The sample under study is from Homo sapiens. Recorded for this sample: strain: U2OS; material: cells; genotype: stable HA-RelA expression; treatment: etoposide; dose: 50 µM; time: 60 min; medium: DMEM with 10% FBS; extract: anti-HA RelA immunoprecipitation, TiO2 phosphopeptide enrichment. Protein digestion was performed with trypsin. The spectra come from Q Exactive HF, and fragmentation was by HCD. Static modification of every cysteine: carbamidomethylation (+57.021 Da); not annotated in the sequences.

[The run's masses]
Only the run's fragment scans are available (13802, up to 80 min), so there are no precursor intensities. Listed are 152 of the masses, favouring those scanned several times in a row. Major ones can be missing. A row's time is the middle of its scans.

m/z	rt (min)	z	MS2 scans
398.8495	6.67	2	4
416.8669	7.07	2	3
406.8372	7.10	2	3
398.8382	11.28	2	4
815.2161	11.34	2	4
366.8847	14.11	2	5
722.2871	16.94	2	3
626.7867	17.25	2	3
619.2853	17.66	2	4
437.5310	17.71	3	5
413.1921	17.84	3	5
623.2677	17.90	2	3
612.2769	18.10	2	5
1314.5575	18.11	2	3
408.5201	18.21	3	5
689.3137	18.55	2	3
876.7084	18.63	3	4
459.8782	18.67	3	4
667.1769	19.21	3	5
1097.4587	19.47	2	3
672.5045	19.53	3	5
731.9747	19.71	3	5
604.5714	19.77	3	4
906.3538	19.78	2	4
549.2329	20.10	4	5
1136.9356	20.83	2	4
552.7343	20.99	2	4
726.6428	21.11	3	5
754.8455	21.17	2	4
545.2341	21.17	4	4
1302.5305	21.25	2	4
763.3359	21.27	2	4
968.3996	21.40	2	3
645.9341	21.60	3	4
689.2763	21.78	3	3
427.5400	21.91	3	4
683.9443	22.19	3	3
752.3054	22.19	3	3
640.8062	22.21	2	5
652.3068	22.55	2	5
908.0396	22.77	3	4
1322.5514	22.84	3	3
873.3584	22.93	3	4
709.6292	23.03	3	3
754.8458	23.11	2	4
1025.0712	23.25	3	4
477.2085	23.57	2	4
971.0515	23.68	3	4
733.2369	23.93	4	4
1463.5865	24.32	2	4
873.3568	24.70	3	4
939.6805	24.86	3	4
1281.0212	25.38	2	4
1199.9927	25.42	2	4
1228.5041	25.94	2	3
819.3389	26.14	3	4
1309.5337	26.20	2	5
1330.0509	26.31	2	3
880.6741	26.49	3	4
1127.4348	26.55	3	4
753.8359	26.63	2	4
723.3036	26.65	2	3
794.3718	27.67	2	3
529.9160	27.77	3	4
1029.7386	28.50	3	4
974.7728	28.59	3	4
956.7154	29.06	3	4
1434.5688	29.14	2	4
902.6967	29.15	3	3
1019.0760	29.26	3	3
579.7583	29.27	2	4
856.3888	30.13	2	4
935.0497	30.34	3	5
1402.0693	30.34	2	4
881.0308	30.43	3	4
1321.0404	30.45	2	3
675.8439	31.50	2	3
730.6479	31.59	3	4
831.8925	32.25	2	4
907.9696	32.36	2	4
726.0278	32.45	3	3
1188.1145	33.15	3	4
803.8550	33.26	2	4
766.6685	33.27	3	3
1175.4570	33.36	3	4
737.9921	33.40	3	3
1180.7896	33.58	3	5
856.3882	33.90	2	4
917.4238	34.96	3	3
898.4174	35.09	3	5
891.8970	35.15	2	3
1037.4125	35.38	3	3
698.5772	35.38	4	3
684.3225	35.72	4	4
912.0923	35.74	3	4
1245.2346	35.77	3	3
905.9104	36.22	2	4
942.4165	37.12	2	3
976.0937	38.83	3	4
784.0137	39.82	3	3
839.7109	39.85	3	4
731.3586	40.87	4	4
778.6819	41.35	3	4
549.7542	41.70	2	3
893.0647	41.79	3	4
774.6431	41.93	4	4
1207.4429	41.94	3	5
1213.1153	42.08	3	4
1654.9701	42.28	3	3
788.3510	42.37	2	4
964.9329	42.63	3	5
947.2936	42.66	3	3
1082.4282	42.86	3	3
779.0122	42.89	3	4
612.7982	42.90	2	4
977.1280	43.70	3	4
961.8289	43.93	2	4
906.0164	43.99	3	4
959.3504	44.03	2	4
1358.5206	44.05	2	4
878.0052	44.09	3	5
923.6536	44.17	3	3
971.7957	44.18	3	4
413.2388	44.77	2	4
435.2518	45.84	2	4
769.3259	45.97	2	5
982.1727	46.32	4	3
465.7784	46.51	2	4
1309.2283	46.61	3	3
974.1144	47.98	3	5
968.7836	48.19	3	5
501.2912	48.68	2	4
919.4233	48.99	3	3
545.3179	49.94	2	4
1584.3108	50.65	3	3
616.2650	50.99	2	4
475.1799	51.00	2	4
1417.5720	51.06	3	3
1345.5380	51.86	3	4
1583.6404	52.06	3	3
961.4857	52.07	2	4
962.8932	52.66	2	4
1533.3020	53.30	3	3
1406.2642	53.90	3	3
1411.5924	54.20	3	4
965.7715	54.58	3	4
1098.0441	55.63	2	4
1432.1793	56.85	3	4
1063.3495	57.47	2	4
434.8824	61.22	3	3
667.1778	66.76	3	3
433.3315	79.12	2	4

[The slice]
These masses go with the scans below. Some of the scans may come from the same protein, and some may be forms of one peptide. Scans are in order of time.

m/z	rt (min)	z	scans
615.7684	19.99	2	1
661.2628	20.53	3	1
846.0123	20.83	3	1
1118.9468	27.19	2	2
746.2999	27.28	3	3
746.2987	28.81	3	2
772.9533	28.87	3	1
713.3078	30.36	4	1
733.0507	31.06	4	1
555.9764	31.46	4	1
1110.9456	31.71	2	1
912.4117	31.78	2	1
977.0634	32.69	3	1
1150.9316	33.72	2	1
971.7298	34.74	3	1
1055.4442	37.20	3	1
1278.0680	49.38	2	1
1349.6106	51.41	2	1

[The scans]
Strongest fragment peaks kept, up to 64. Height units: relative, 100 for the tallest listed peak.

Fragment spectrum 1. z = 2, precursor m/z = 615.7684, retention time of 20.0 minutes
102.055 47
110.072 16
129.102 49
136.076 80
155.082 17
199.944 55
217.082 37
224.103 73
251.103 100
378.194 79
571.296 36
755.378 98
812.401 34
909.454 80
Peptide candidates:
1. GPS[+79.9663]PGPSGPANGR	fairly high, 90%
Peaks accounted for:
155.082  b2
224.103  b3-H3PO4
378.194  y8++
571.296  y6
755.378  y8
812.401  y9
909.454  y10

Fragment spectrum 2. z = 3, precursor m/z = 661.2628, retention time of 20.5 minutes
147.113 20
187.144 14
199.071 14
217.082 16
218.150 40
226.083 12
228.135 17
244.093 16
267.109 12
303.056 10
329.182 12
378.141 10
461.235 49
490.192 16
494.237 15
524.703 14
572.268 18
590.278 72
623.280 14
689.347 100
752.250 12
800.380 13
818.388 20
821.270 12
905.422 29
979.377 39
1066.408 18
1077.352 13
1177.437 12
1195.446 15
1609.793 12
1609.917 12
Peptide candidates:
1. VQEHEDS[+79.9663]GDSEVENEAK	high, 99%
Peaks accounted for:
147.113  y1
199.071  internal SE-H2O
217.082  internal SE
218.150  y2
226.083  internal EN-H2O
228.135  b2
244.093  internal EN
267.109  internal EH
329.182  a3
461.235  y4
490.192  b9-H3PO4++
494.237  b4
572.268  y5-H2O
590.278  y5
623.280  b5
689.347  y6
800.380  y7-H2O
818.388  y7
905.422  y8
979.377  b9-H3PO4
1066.408  b10-H3PO4
1077.352  b9
1195.446  b11-H3PO4

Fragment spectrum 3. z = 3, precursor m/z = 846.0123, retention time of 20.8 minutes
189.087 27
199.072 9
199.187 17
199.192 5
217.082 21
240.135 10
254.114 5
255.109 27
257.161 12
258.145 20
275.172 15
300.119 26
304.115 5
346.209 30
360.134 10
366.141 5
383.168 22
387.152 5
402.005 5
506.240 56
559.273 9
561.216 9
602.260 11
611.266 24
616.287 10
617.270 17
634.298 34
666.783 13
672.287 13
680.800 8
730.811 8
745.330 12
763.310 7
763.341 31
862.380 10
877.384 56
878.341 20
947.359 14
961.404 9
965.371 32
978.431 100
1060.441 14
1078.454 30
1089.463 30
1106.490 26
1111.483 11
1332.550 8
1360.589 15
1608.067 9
Peptide candidates:
1. DTTSDKDDSLGS[+79.9663]QQTNEQCAQK	high, 99%
Peaks accounted for:
189.087  a2
199.072  b2-H2O
217.082  b2
257.161  y2-H2O
258.145  y2-NH3
275.172  y2
300.119  b3-H2O
304.115  internal TSD
346.209  y3
360.134  internal QCA
387.152  b4-H2O
506.240  y4
617.270  y5-NH3
634.298  y5
666.783  b13-H3PO4++
680.800  y12-H3PO4++
730.811  b14-H3PO4++
745.330  y6-H2O
763.310  b7
763.341  y6
877.384  y7
878.341  b8
947.359  b9-H2O
961.404  y8-NH3
965.371  b9
978.431  y8
1060.441  b10-H2O
1078.454  b10
1089.463  y9-NH3
1106.490  y9
1111.483  y20-H3PO4++
1332.550  b13-H3PO4
1360.589  y12-H3PO4

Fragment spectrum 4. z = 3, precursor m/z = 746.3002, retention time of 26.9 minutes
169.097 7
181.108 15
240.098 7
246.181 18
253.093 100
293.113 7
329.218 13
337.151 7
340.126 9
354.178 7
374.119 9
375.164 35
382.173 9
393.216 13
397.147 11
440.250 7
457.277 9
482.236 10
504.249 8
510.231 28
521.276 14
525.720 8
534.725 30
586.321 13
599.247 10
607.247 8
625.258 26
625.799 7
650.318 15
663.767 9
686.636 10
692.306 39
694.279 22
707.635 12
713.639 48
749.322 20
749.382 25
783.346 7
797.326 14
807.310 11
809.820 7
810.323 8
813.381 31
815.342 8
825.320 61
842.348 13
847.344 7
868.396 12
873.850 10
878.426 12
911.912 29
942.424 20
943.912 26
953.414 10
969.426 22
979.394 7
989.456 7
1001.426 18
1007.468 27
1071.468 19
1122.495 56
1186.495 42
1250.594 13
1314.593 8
Peptide candidates:
1. HDSGLDS[+79.9663]MKDEEYEQM[+15.9949]VK	high, 99%
Peaks accounted for:
246.181  y2
253.093  b2
293.113  internal EY
329.218  y3-CH4SO
340.126  b3
374.119  internal DEE
393.216  y3
397.147  b4
457.277  y4-CH4SO
482.236  a5
504.249  y4-NH3
510.231  b5
521.276  y4
534.725  b10-H3PO4++
586.321  y5-CH4SO
599.247  b11-H3PO4++
607.247  b6-H2O
625.258  b6
650.318  y5
663.767  b12-H3PO4++
694.279  b7-H3PO4
713.639  prec-H3PO4+++
749.382  y6-CH4SO
809.820  b14-H3PO4++
810.323  b14-H3PO4++ 13C
813.381  y6
815.342  y13-H3PO4++
825.320  b8-H3PO4
873.850  b15-H3PO4++
878.426  y7-CH4SO
942.424  y7
943.912  y16-H3PO4++
953.414  b9-H3PO4
1001.426  y17-H3PO4++
1007.468  y8-CH4SO
1071.468  y8
1122.495  y9-CH4SO
1186.495  y9
1250.594  y10-CH4SO
1314.593  y10

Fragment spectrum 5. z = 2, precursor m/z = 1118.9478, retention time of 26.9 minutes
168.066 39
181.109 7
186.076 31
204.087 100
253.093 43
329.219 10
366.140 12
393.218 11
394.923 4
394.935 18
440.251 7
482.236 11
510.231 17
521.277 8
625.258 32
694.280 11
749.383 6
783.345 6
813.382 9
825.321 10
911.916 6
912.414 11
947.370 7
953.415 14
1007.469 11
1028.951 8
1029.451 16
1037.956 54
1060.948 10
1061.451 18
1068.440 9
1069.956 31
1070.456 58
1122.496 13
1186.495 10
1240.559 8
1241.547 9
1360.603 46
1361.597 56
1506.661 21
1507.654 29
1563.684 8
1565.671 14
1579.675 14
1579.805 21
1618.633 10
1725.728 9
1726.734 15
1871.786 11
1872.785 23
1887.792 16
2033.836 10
Same neutral mass as scan 4, in a different charge state and at about the same time. Shared peaks include that scan's b2, b5, b6, y3, y4, y6 and y9.
Peptide candidates:
1. HDSGLDS[+79.9663]MKDEEYEQM[+15.9949]VK	high, 99%
Peaks accounted for:
253.093  b2
329.219  y3-CH4SO
393.218  y3
482.236  a5
510.231  b5
521.277  y4
625.258  b6
694.280  b7-H3PO4
749.383  y6-CH4SO
813.382  y6
825.321  b8-H3PO4
947.370  b16-H3PO4++
953.415  b9-H3PO4
1007.469  y8-CH4SO
1068.440  b10-H3PO4
1069.956  prec-H3PO4++
1070.456  prec-H3PO4++ 13C
1122.496  y9-CH4SO
1186.495  y9
1618.633  b14-H3PO4

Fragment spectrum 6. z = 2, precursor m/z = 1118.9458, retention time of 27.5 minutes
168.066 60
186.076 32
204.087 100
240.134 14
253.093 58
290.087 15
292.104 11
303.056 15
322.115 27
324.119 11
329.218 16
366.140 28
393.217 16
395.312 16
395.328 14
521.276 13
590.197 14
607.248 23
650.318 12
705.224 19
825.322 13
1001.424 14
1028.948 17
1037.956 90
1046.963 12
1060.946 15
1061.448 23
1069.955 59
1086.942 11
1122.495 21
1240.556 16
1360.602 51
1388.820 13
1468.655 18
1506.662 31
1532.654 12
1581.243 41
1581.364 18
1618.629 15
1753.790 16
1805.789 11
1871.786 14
The same neutral mass as scan 4, at another charge. A modification may sit on another residue here, which would move the fragments between the two sites. Shared peaks include that scan's b2, y3, y4 and y5.
Peptide candidates:
1. HDS[+79.9663]GLDSMKDEEYEQM[+15.9949]VK	high, 99%
Peaks accounted for:
253.093  b2
322.115  b3-H3PO4
329.218  y3-CH4SO
393.217  y3
521.276  y4
590.197  b5
607.248  b6-H3PO4
650.318  y5
705.224  b6
825.322  b8-H3PO4
1001.424  y17-H3PO4++
1069.955  prec-H3PO4++
1086.942  prec-CH4SO++
1122.495  y9-CH4SO
1468.655  y12-CH4SO
1532.654  y12
1618.629  b14-H3PO4
1753.790  y15-CH4SO

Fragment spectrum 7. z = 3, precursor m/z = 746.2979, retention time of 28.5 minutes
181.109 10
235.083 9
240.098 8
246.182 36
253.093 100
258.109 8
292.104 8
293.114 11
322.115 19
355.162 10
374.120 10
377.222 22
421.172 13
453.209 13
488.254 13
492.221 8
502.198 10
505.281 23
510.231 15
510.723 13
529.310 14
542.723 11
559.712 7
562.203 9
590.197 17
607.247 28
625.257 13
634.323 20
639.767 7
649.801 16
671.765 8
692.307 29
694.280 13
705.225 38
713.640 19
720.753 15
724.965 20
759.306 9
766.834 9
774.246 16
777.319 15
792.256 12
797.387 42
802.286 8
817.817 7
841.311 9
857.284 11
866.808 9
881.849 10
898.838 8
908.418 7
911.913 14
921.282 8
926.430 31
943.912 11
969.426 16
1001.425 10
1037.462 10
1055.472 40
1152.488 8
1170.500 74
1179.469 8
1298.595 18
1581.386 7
The same neutral mass as scan 6, at another charge. A modification may sit on another residue here, which would move the fragments between the two sites. Recurring here: that scan's b2, b5 and b6.
Peptide candidates:
1. HDS[+79.9663]GLDSM[+15.9949]KDEEYEQMVK	high, 98%
Peaks accounted for:
235.083  b2-H2O
240.098  internal EQ-H2O
246.182  y2
253.093  b2
258.109  internal EQ
293.114  internal EY
322.115  b3-H3PO4
374.120  internal DEE
377.222  y3
421.172  internal YEQ
488.254  y4-NH3
492.221  b5-H3PO4
505.281  y4
542.723  b10-H3PO4++
562.203  a5
590.197  b5
607.247  b6-H3PO4
634.323  y5
649.801  y10++
671.765  b12-H3PO4++
694.280  b7-H3PO4
705.225  b6
713.640  prec-H3PO4+++
720.753  b12++
724.965  prec-CH4SO+++
766.834  y12++
774.246  b7-H2O
792.256  b7
797.387  y6
802.286  b13++
817.817  b14-H3PO4++
841.311  b8-H3PO4
866.808  b14++
881.849  b15-H3PO4++
908.418  y7-H2O
921.282  b8-H2O
926.430  y7
943.912  y16-H3PO4++
1001.425  y17-H3PO4++
1037.462  y8-H2O
1055.472  y8
1152.488  y9-H2O
1170.500  y9
1298.595  y10

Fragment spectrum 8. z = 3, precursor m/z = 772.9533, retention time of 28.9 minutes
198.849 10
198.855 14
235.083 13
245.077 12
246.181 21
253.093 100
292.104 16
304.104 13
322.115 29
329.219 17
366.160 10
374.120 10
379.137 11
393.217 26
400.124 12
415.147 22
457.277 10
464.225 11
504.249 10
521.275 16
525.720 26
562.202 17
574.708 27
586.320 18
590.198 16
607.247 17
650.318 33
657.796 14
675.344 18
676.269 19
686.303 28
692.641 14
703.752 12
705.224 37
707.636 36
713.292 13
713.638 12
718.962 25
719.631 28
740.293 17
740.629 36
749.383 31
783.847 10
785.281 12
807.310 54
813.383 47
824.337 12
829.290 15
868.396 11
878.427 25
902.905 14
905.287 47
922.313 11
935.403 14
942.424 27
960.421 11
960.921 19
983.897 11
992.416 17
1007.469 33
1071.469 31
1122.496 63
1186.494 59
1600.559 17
Against scan 5, the neutral mass is about 79.96 Da heavier. Shared peaks include that scan's b2, y3, y4, y6 and y9. Moved by the same mass: that scan's b5 to 590.198, b6 to 705.224.
Peptide candidates:
1. HDS[+79.9663]GLDS[+79.9663]MKDEEYEQM[+15.9949]VK	high, 99%
Peaks accounted for:
235.083  b2-H2O
245.077  internal DE
246.181  y2
253.093  b2
322.115  b3-H3PO4
329.219  y3-CH4SO
374.120  internal DEE
379.137  b4-H3PO4
393.217  y3
457.277  y4-CH4SO
504.249  y4-NH3
521.275  y4
562.202  a5
574.708  b10-H3PO4++
586.320  y5-CH4SO
590.198  b5
607.247  b6-H3PO4
650.318  y5
657.796  y10++
703.752  b12-H3PO4++
705.224  b6
740.293  prec-H3PO4+++
740.629  prec-H3PO4+++ 13C
749.383  y6-CH4SO
785.281  b13-H3PO4++
813.383  y6
878.427  y7-CH4SO
905.287  b8-H3PO4
942.424  y7
983.897  y16-H3PO4++
1007.469  y8-CH4SO
1071.469  y8
1122.496  y9-CH4SO
1186.494  y9

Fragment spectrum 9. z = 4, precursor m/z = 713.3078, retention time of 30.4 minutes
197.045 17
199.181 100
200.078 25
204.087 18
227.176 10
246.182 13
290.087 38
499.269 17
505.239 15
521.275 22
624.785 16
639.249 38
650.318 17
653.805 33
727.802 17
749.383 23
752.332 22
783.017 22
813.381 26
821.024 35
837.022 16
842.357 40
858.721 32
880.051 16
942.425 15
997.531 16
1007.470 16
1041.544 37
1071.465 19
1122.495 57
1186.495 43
Peptide candidates:
1. LLDDRHDSGLDS[+79.9663]MKDEEYEQM[+15.9949]VK as its M+1 isotope	medium, 75%
2. LLDDRHDS[+79.9663]GLDSMKDEEYEQM[+15.9949]VK as its M+1 isotope	very low, 15%
The peaks do not settle the modification site.
Peaks accounted for under the best match:
199.181  a2
227.176  b2
246.182  y2
505.239  b9++
521.275  y4
650.318  y5
653.805  b12-H3PO4++
749.383  y6-CH4SO
813.381  y6
942.425  y7
1007.470  y8-CH4SO
1071.465  y8
1122.495  y9-CH4SO
1186.495  y9

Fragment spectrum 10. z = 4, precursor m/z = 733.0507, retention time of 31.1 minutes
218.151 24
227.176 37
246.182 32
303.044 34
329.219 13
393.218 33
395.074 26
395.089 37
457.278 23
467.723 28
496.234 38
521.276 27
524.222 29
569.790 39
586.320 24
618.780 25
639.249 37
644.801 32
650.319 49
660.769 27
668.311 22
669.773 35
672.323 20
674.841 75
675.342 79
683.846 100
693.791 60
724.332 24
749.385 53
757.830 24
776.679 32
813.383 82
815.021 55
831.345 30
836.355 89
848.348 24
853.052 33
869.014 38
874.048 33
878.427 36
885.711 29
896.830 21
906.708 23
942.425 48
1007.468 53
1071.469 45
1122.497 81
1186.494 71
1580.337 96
Relative to scan 8, this peptide measures about 612.34 Da heavier. The peaks in common include scan 8's y2, y3, y4, y5, y6, y7, y8 and y9.
Peptide candidates:
1. LLDDRHDS[+79.9663]GLDS[+79.9663]MKDEEYEQM[+15.9949]VK	high, 99%
Peaks accounted for:
227.176  b2
246.182  y2
329.219  y3-CH4SO
393.218  y3
457.278  y4-CH4SO
467.723  b8-H3PO4++
496.234  b9-H3PO4++
521.276  y4
524.222  internal DDRH
586.320  y5-CH4SO
650.319  y5
693.791  b12-H3PO4++
749.385  y6-CH4SO
757.830  y12-H3PO4++
813.383  y6
878.427  y7-CH4SO
942.425  y7
1007.468  y8-CH4SO
1071.469  y8
1122.497  y9-CH4SO
1186.494  y9

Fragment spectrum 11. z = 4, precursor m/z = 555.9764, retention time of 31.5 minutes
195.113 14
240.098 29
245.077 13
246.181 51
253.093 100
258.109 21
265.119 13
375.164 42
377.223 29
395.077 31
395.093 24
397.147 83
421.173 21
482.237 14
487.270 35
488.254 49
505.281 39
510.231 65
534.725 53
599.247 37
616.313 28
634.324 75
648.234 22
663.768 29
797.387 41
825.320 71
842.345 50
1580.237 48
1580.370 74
Against scan 7, the neutral mass is about 16.00 Da lighter. Shared peaks include scan 7's b2, y2, y3, y4, y5 and y6.
Peptide candidates:
1. HDSGLDS[+79.9663]MKDEEYEQMVK	high, 99%
Peaks accounted for:
240.098  internal EQ-H2O
245.077  internal DE
246.181  y2
253.093  b2
258.109  internal EQ
377.223  y3
397.147  b4
421.173  internal YEQ
482.237  a5
487.270  y4-H2O
488.254  y4-NH3
505.281  y4
510.231  b5
534.725  b10-H3PO4++
599.247  b11-H3PO4++
616.313  y5-H2O
634.324  y5
648.234  b11++
663.768  b12-H3PO4++
797.387  y6
825.320  b8-H3PO4

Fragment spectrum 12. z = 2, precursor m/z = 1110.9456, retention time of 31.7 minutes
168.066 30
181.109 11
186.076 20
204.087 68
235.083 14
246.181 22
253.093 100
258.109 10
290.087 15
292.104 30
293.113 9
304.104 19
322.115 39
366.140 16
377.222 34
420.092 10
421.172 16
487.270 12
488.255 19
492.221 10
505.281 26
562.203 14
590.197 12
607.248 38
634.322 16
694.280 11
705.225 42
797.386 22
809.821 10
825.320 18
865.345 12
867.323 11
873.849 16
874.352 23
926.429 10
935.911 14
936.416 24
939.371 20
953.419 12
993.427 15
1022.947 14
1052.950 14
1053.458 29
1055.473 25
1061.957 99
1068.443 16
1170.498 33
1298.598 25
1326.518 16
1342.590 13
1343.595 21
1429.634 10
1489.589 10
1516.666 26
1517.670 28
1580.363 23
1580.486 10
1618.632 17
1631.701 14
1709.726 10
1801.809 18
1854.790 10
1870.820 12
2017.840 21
The same neutral mass as scan 11, in a different charge state and at about the same time. A modification may sit on another residue here, which would move the fragments between the two sites. Recurring here: scan 11's b2, y2, y3, y4, y5 and y6.
Peptide candidates:
1. HDS[+79.9663]GLDSMKDEEYEQMVK	high, 99%
Peaks accounted for:
235.083  b2-H2O
246.181  y2
253.093  b2
258.109  internal EQ
293.113  internal EY
322.115  b3-H3PO4
377.222  y3
420.092  b3
421.172  internal YEQ
487.270  y4-H2O
488.255  y4-NH3
492.221  b5-H3PO4
505.281  y4
562.203  a5
590.197  b5
607.248  b6-H3PO4
634.322  y5
694.280  b7-H3PO4
705.225  b6
797.386  y6
809.821  b14-H3PO4++
825.320  b8-H3PO4
873.849  b15-H3PO4++
874.352  b15-H3PO4++ 13C
926.429  y7
935.911  y16-H3PO4++
936.416  y16-H3PO4++ 13C
939.371  b16-H3PO4++
953.419  b9-H3PO4
993.427  y17-H3PO4++
1055.473  y8
1061.957  prec-H3PO4++
1068.443  b10-H3PO4
1170.498  y9
1298.598  y10
1326.518  b12-H3PO4
1429.634  y11
1489.589  b13-H3PO4
1516.666  y12
1517.670  y12 13C
1618.632  b14-H3PO4
1631.701  y13
1801.809  y15
1870.820  y16-H3PO4

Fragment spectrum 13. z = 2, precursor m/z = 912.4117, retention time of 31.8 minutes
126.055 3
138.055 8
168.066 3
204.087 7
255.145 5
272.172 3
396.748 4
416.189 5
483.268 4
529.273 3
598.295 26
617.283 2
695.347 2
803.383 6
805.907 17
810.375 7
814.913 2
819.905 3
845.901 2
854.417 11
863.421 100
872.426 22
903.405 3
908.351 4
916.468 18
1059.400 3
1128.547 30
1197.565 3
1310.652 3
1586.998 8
Peptide candidates:
1. DSGRLS[+79.9663]PDLSVCGQPR	high, 99%
Peaks accounted for:
255.145  y2-NH3
272.172  y2
416.189  b4
529.273  b5
598.295  b6-H3PO4
617.283  y5
695.347  b7-H3PO4
803.383  y7
805.907  y15-H3PO4++
810.375  b8-H3PO4
863.421  prec-H3PO4++
903.405  prec-H2O++
908.351  b8
916.468  y8
1128.547  y10
1197.565  y11-H3PO4
1310.652  y12-H3PO4

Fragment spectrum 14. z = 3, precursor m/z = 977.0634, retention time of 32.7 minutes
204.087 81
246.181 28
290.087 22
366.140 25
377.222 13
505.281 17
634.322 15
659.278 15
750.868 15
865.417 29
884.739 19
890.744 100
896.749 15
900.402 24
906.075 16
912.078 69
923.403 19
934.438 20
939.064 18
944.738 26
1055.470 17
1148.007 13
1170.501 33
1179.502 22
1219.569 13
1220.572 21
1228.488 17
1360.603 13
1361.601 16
Compared with scan 7, this peptide measures about 692.30 Da heavier. Shared peaks include that scan's y2, y3, y4, y5, y8 and y9.
Peptide candidates:
1. LLDDRHDS[+79.9663]GLDS[+79.9663]M[+15.9949]KDEEYEQMVK	fairly high, 90%
Peaks accounted for:
246.181  y2
377.222  y3
505.281  y4
634.322  y5
659.278  b11++
865.417  b7
900.402  y15-H3PO4++
934.438  b8-H3PO4
1055.470  y8
1170.501  y9
1219.569  b11-H3PO4

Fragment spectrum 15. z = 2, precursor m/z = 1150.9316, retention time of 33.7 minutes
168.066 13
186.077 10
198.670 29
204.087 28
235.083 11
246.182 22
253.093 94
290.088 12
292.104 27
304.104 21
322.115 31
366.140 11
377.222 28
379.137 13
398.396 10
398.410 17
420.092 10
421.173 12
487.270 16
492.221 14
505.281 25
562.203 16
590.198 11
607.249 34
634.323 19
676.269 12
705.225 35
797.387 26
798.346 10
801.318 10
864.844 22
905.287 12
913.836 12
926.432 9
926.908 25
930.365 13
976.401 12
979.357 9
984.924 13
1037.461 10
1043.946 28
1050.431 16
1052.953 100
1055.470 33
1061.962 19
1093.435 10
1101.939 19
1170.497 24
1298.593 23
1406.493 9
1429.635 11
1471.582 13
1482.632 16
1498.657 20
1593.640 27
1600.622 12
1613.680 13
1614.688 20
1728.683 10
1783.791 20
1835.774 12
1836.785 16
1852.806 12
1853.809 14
Compared with scan 12, the neutral mass is about 79.97 Da heavier. Recurring here: that scan's y4, y5, y6, y7, y8, y9, y10 and y11.
Peptide candidates:
1. HDS[+79.9663]GLDS[+79.9663]MKDEEYEQMVK	high, 99%
Peaks accounted for:
235.083  b2-H2O
246.182  y2
253.093  b2
322.115  b3-H3PO4
377.222  y3
379.137  b4-H3PO4
420.092  b3
421.173  internal YEQ
487.270  y4-H2O
492.221  b5-H3PO4
505.281  y4
562.203  a5
590.198  b5
607.249  b6-H3PO4
634.323  y5
705.225  b6
797.387  y6
905.287  b8-H3PO4
913.836  b15-H3PO4++
926.432  y7
979.357  b16-H3PO4++
1037.461  y8-H2O
1055.470  y8
1101.939  prec-H3PO4++
1170.497  y9
1298.593  y10
1406.493  b12-H3PO4
1429.635  y11
1498.657  y12-H3PO4
1613.680  y13-H3PO4
1614.688  y13-H3PO4 13C
1783.791  y15-H3PO4

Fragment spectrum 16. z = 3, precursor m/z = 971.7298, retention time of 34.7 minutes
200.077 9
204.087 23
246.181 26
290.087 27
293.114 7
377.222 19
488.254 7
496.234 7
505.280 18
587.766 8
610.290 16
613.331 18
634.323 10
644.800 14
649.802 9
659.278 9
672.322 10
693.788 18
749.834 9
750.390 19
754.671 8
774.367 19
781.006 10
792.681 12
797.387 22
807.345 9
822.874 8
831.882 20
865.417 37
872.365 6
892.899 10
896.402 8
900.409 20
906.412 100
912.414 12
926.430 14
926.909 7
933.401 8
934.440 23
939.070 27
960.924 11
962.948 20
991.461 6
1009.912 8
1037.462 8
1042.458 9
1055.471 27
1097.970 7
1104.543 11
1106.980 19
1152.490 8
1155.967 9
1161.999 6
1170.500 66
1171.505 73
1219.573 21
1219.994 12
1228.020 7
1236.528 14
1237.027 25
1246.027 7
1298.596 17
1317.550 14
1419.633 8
Against scan 14, the neutral mass is about 16.00 Da lighter. The peaks in common include that scan's b7, b11++, y2, y3, y4, y5, y8 and y9.
Peptide candidates:
1. LLDDRHDS[+79.9663]GLDS[+79.9663]MKDEEYEQMVK	high, 99%
Peaks accounted for:
246.181  y2
293.114  internal EY
377.222  y3
488.254  y4-NH3
496.234  b9-H3PO4++
505.280  y4
610.290  b11-H3PO4++
613.331  b5
634.323  y5
649.802  y10++
659.278  b11++
693.788  b12-H3PO4++
749.834  y12-H3PO4++
750.390  b6
797.387  y6
807.345  y13-H3PO4++
865.417  b7
926.430  y7
934.440  b8-H3PO4
939.070  prec-H3PO4+++
991.461  b9-H3PO4
1009.912  b17-H3PO4++
1037.462  y8-H2O
1055.471  y8
1104.543  b10-H3PO4
1152.490  y9-H2O
1155.967  b19-H3PO4++
1170.500  y9
1171.505  y9 13C
1219.573  b11-H3PO4
1219.994  b20-H3PO4++
1298.596  y10
1317.550  b11

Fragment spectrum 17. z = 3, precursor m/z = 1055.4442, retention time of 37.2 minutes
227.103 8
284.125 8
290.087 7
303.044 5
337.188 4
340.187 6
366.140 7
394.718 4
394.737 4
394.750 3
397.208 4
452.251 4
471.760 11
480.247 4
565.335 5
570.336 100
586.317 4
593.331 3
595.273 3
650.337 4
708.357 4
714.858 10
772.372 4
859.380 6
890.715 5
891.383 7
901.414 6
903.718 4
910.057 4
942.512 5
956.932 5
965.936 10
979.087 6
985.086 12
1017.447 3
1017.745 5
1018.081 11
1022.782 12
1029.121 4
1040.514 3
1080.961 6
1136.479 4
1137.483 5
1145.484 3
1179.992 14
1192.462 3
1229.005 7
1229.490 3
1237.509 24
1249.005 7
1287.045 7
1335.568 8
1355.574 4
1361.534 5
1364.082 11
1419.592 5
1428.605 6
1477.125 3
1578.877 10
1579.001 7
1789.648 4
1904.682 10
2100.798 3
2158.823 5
Peptide candidates:
1. LPEGPVDS[+79.9663]EDDEEEDEEIDRTDPLQGR	high, 99%
Peaks accounted for:
227.103  internal PE
284.125  internal PEG
340.187  b3
397.208  b4
471.760  y8++
480.247  internal PEGPV
565.335  a6
570.336  y5
593.331  b6
595.273  internal PEGPVD
650.337  y11++
708.357  b7
714.858  y12++
772.372  y13++
901.414  y15++
942.512  y8
956.932  y16-H2O++
965.936  y16++
1017.745  y26+++
1018.081  y26+++ 13C
1022.782  prec-H3PO4+++
1040.514  y9-NH3
1080.961  y18++
1136.479  b11-H3PO4
1137.483  b11-H3PO4 13C
1145.484  y19++
1179.992  y20-H3PO4++
1237.509  y21-H3PO4++
1249.005  b22-H3PO4++
1287.045  y22-H3PO4++
1335.568  y23-H3PO4++
1364.082  y24-H3PO4++
1428.605  y25-H3PO4++
1477.125  y26-H3PO4++

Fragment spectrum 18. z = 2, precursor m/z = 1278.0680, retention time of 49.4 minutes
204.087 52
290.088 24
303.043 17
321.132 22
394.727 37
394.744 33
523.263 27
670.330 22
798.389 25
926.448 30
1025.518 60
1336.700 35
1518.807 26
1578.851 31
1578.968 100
Peptide candidates:
1. DAVFDGSSCIS[+79.9663]PTIVQQFGYQR	fairly high, 90%
Peaks accounted for:
523.263  y4
670.330  y5
798.389  y6
926.448  y7
1025.518  y8
1336.700  y11
1518.807  y13-H3PO4

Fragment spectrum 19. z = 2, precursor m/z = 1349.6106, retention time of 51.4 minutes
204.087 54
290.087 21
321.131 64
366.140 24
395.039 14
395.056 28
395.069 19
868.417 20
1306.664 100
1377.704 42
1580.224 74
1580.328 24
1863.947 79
Peptide candidates:
1. TSTFCGT[+79.9663]PEFLAPEVLTQEAYTR	very low, 25%
2. TS[+79.9663]TFCGTPEFLAPEVLTQEAYTR	very low, 15%
3. TST[+79.9663]FCGTPEFLAPEVLTQEAYTR	very low, 10%
4. T[+79.9663]STFCGTPEFLAPEVLTQEAYTR	very low, 5%
The peaks do not settle the modification site.
Peaks accounted for under the best match:
868.417  y7
1306.664  y11
1377.704  y12
1863.947  y16

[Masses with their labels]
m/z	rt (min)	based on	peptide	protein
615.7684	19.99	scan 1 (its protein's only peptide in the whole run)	GPS[+79.9663]PGPSGPANGR	HOXD9 (rests on one peptide)
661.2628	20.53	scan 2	VQEHEDS[+79.9663]GDSEVENEAK	UTP18
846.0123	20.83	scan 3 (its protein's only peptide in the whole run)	DTTSDKDDSLGS[+79.9663]QQTNEQCAQK	SP100 (rests on one peptide)
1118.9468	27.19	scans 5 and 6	HDSGLDS[+79.9663]MKDEEYEQM[+15.9949]VK	NFKBIA
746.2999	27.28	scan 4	HDSGLDS[+79.9663]MKDEEYEQM[+15.9949]VK	NFKBIA
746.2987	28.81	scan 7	HDS[+79.9663]GLDSM[+15.9949]KDEEYEQMVK	NFKBIA
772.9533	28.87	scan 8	HDS[+79.9663]GLDS[+79.9663]MKDEEYEQM[+15.9949]VK	NFKBIA
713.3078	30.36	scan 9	LLDDRHDSGLDS[+79.9663]MKDEEYEQM[+15.9949]VK as its M+1 isotope (site uncertain)	NFKBIA
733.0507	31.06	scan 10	LLDDRHDS[+79.9663]GLDS[+79.9663]MKDEEYEQM[+15.9949]VK	NFKBIA
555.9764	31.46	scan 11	HDSGLDS[+79.9663]MKDEEYEQMVK	NFKBIA
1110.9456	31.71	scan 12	HDS[+79.9663]GLDSMKDEEYEQMVK	NFKBIA
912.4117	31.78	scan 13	DSGRLS[+79.9663]PDLSVCGQPR	HASPIN
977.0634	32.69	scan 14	LLDDRHDS[+79.9663]GLDS[+79.9663]M[+15.9949]KDEEYEQMVK	NFKBIA
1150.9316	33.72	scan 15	HDS[+79.9663]GLDS[+79.9663]MKDEEYEQMVK	NFKBIA
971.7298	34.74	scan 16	LLDDRHDS[+79.9663]GLDS[+79.9663]MKDEEYEQMVK	NFKBIA
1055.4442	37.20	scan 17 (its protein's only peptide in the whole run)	LPEGPVDS[+79.9663]EDDEEEDEEIDRTDPLQGR	RAPGEF6 (rests on one peptide)
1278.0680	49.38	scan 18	DAVFDGSSCIS[+79.9663]PTIVQQFGYQR	RAF1
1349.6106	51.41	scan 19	TSTFCGT[+79.9663]PEFLAPEVLTQEAYTR (only a guess)	PKN3, if the peptide is right

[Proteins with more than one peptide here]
- Scans 4, 5, 6, 7, 8, 9, 10, 11, 12, 14, 15 and 16: 2 peptides of NF-kappa-B inhibitor alpha (NFKBIA, P25963). These scans cover residues 25-47 of its 317 residues.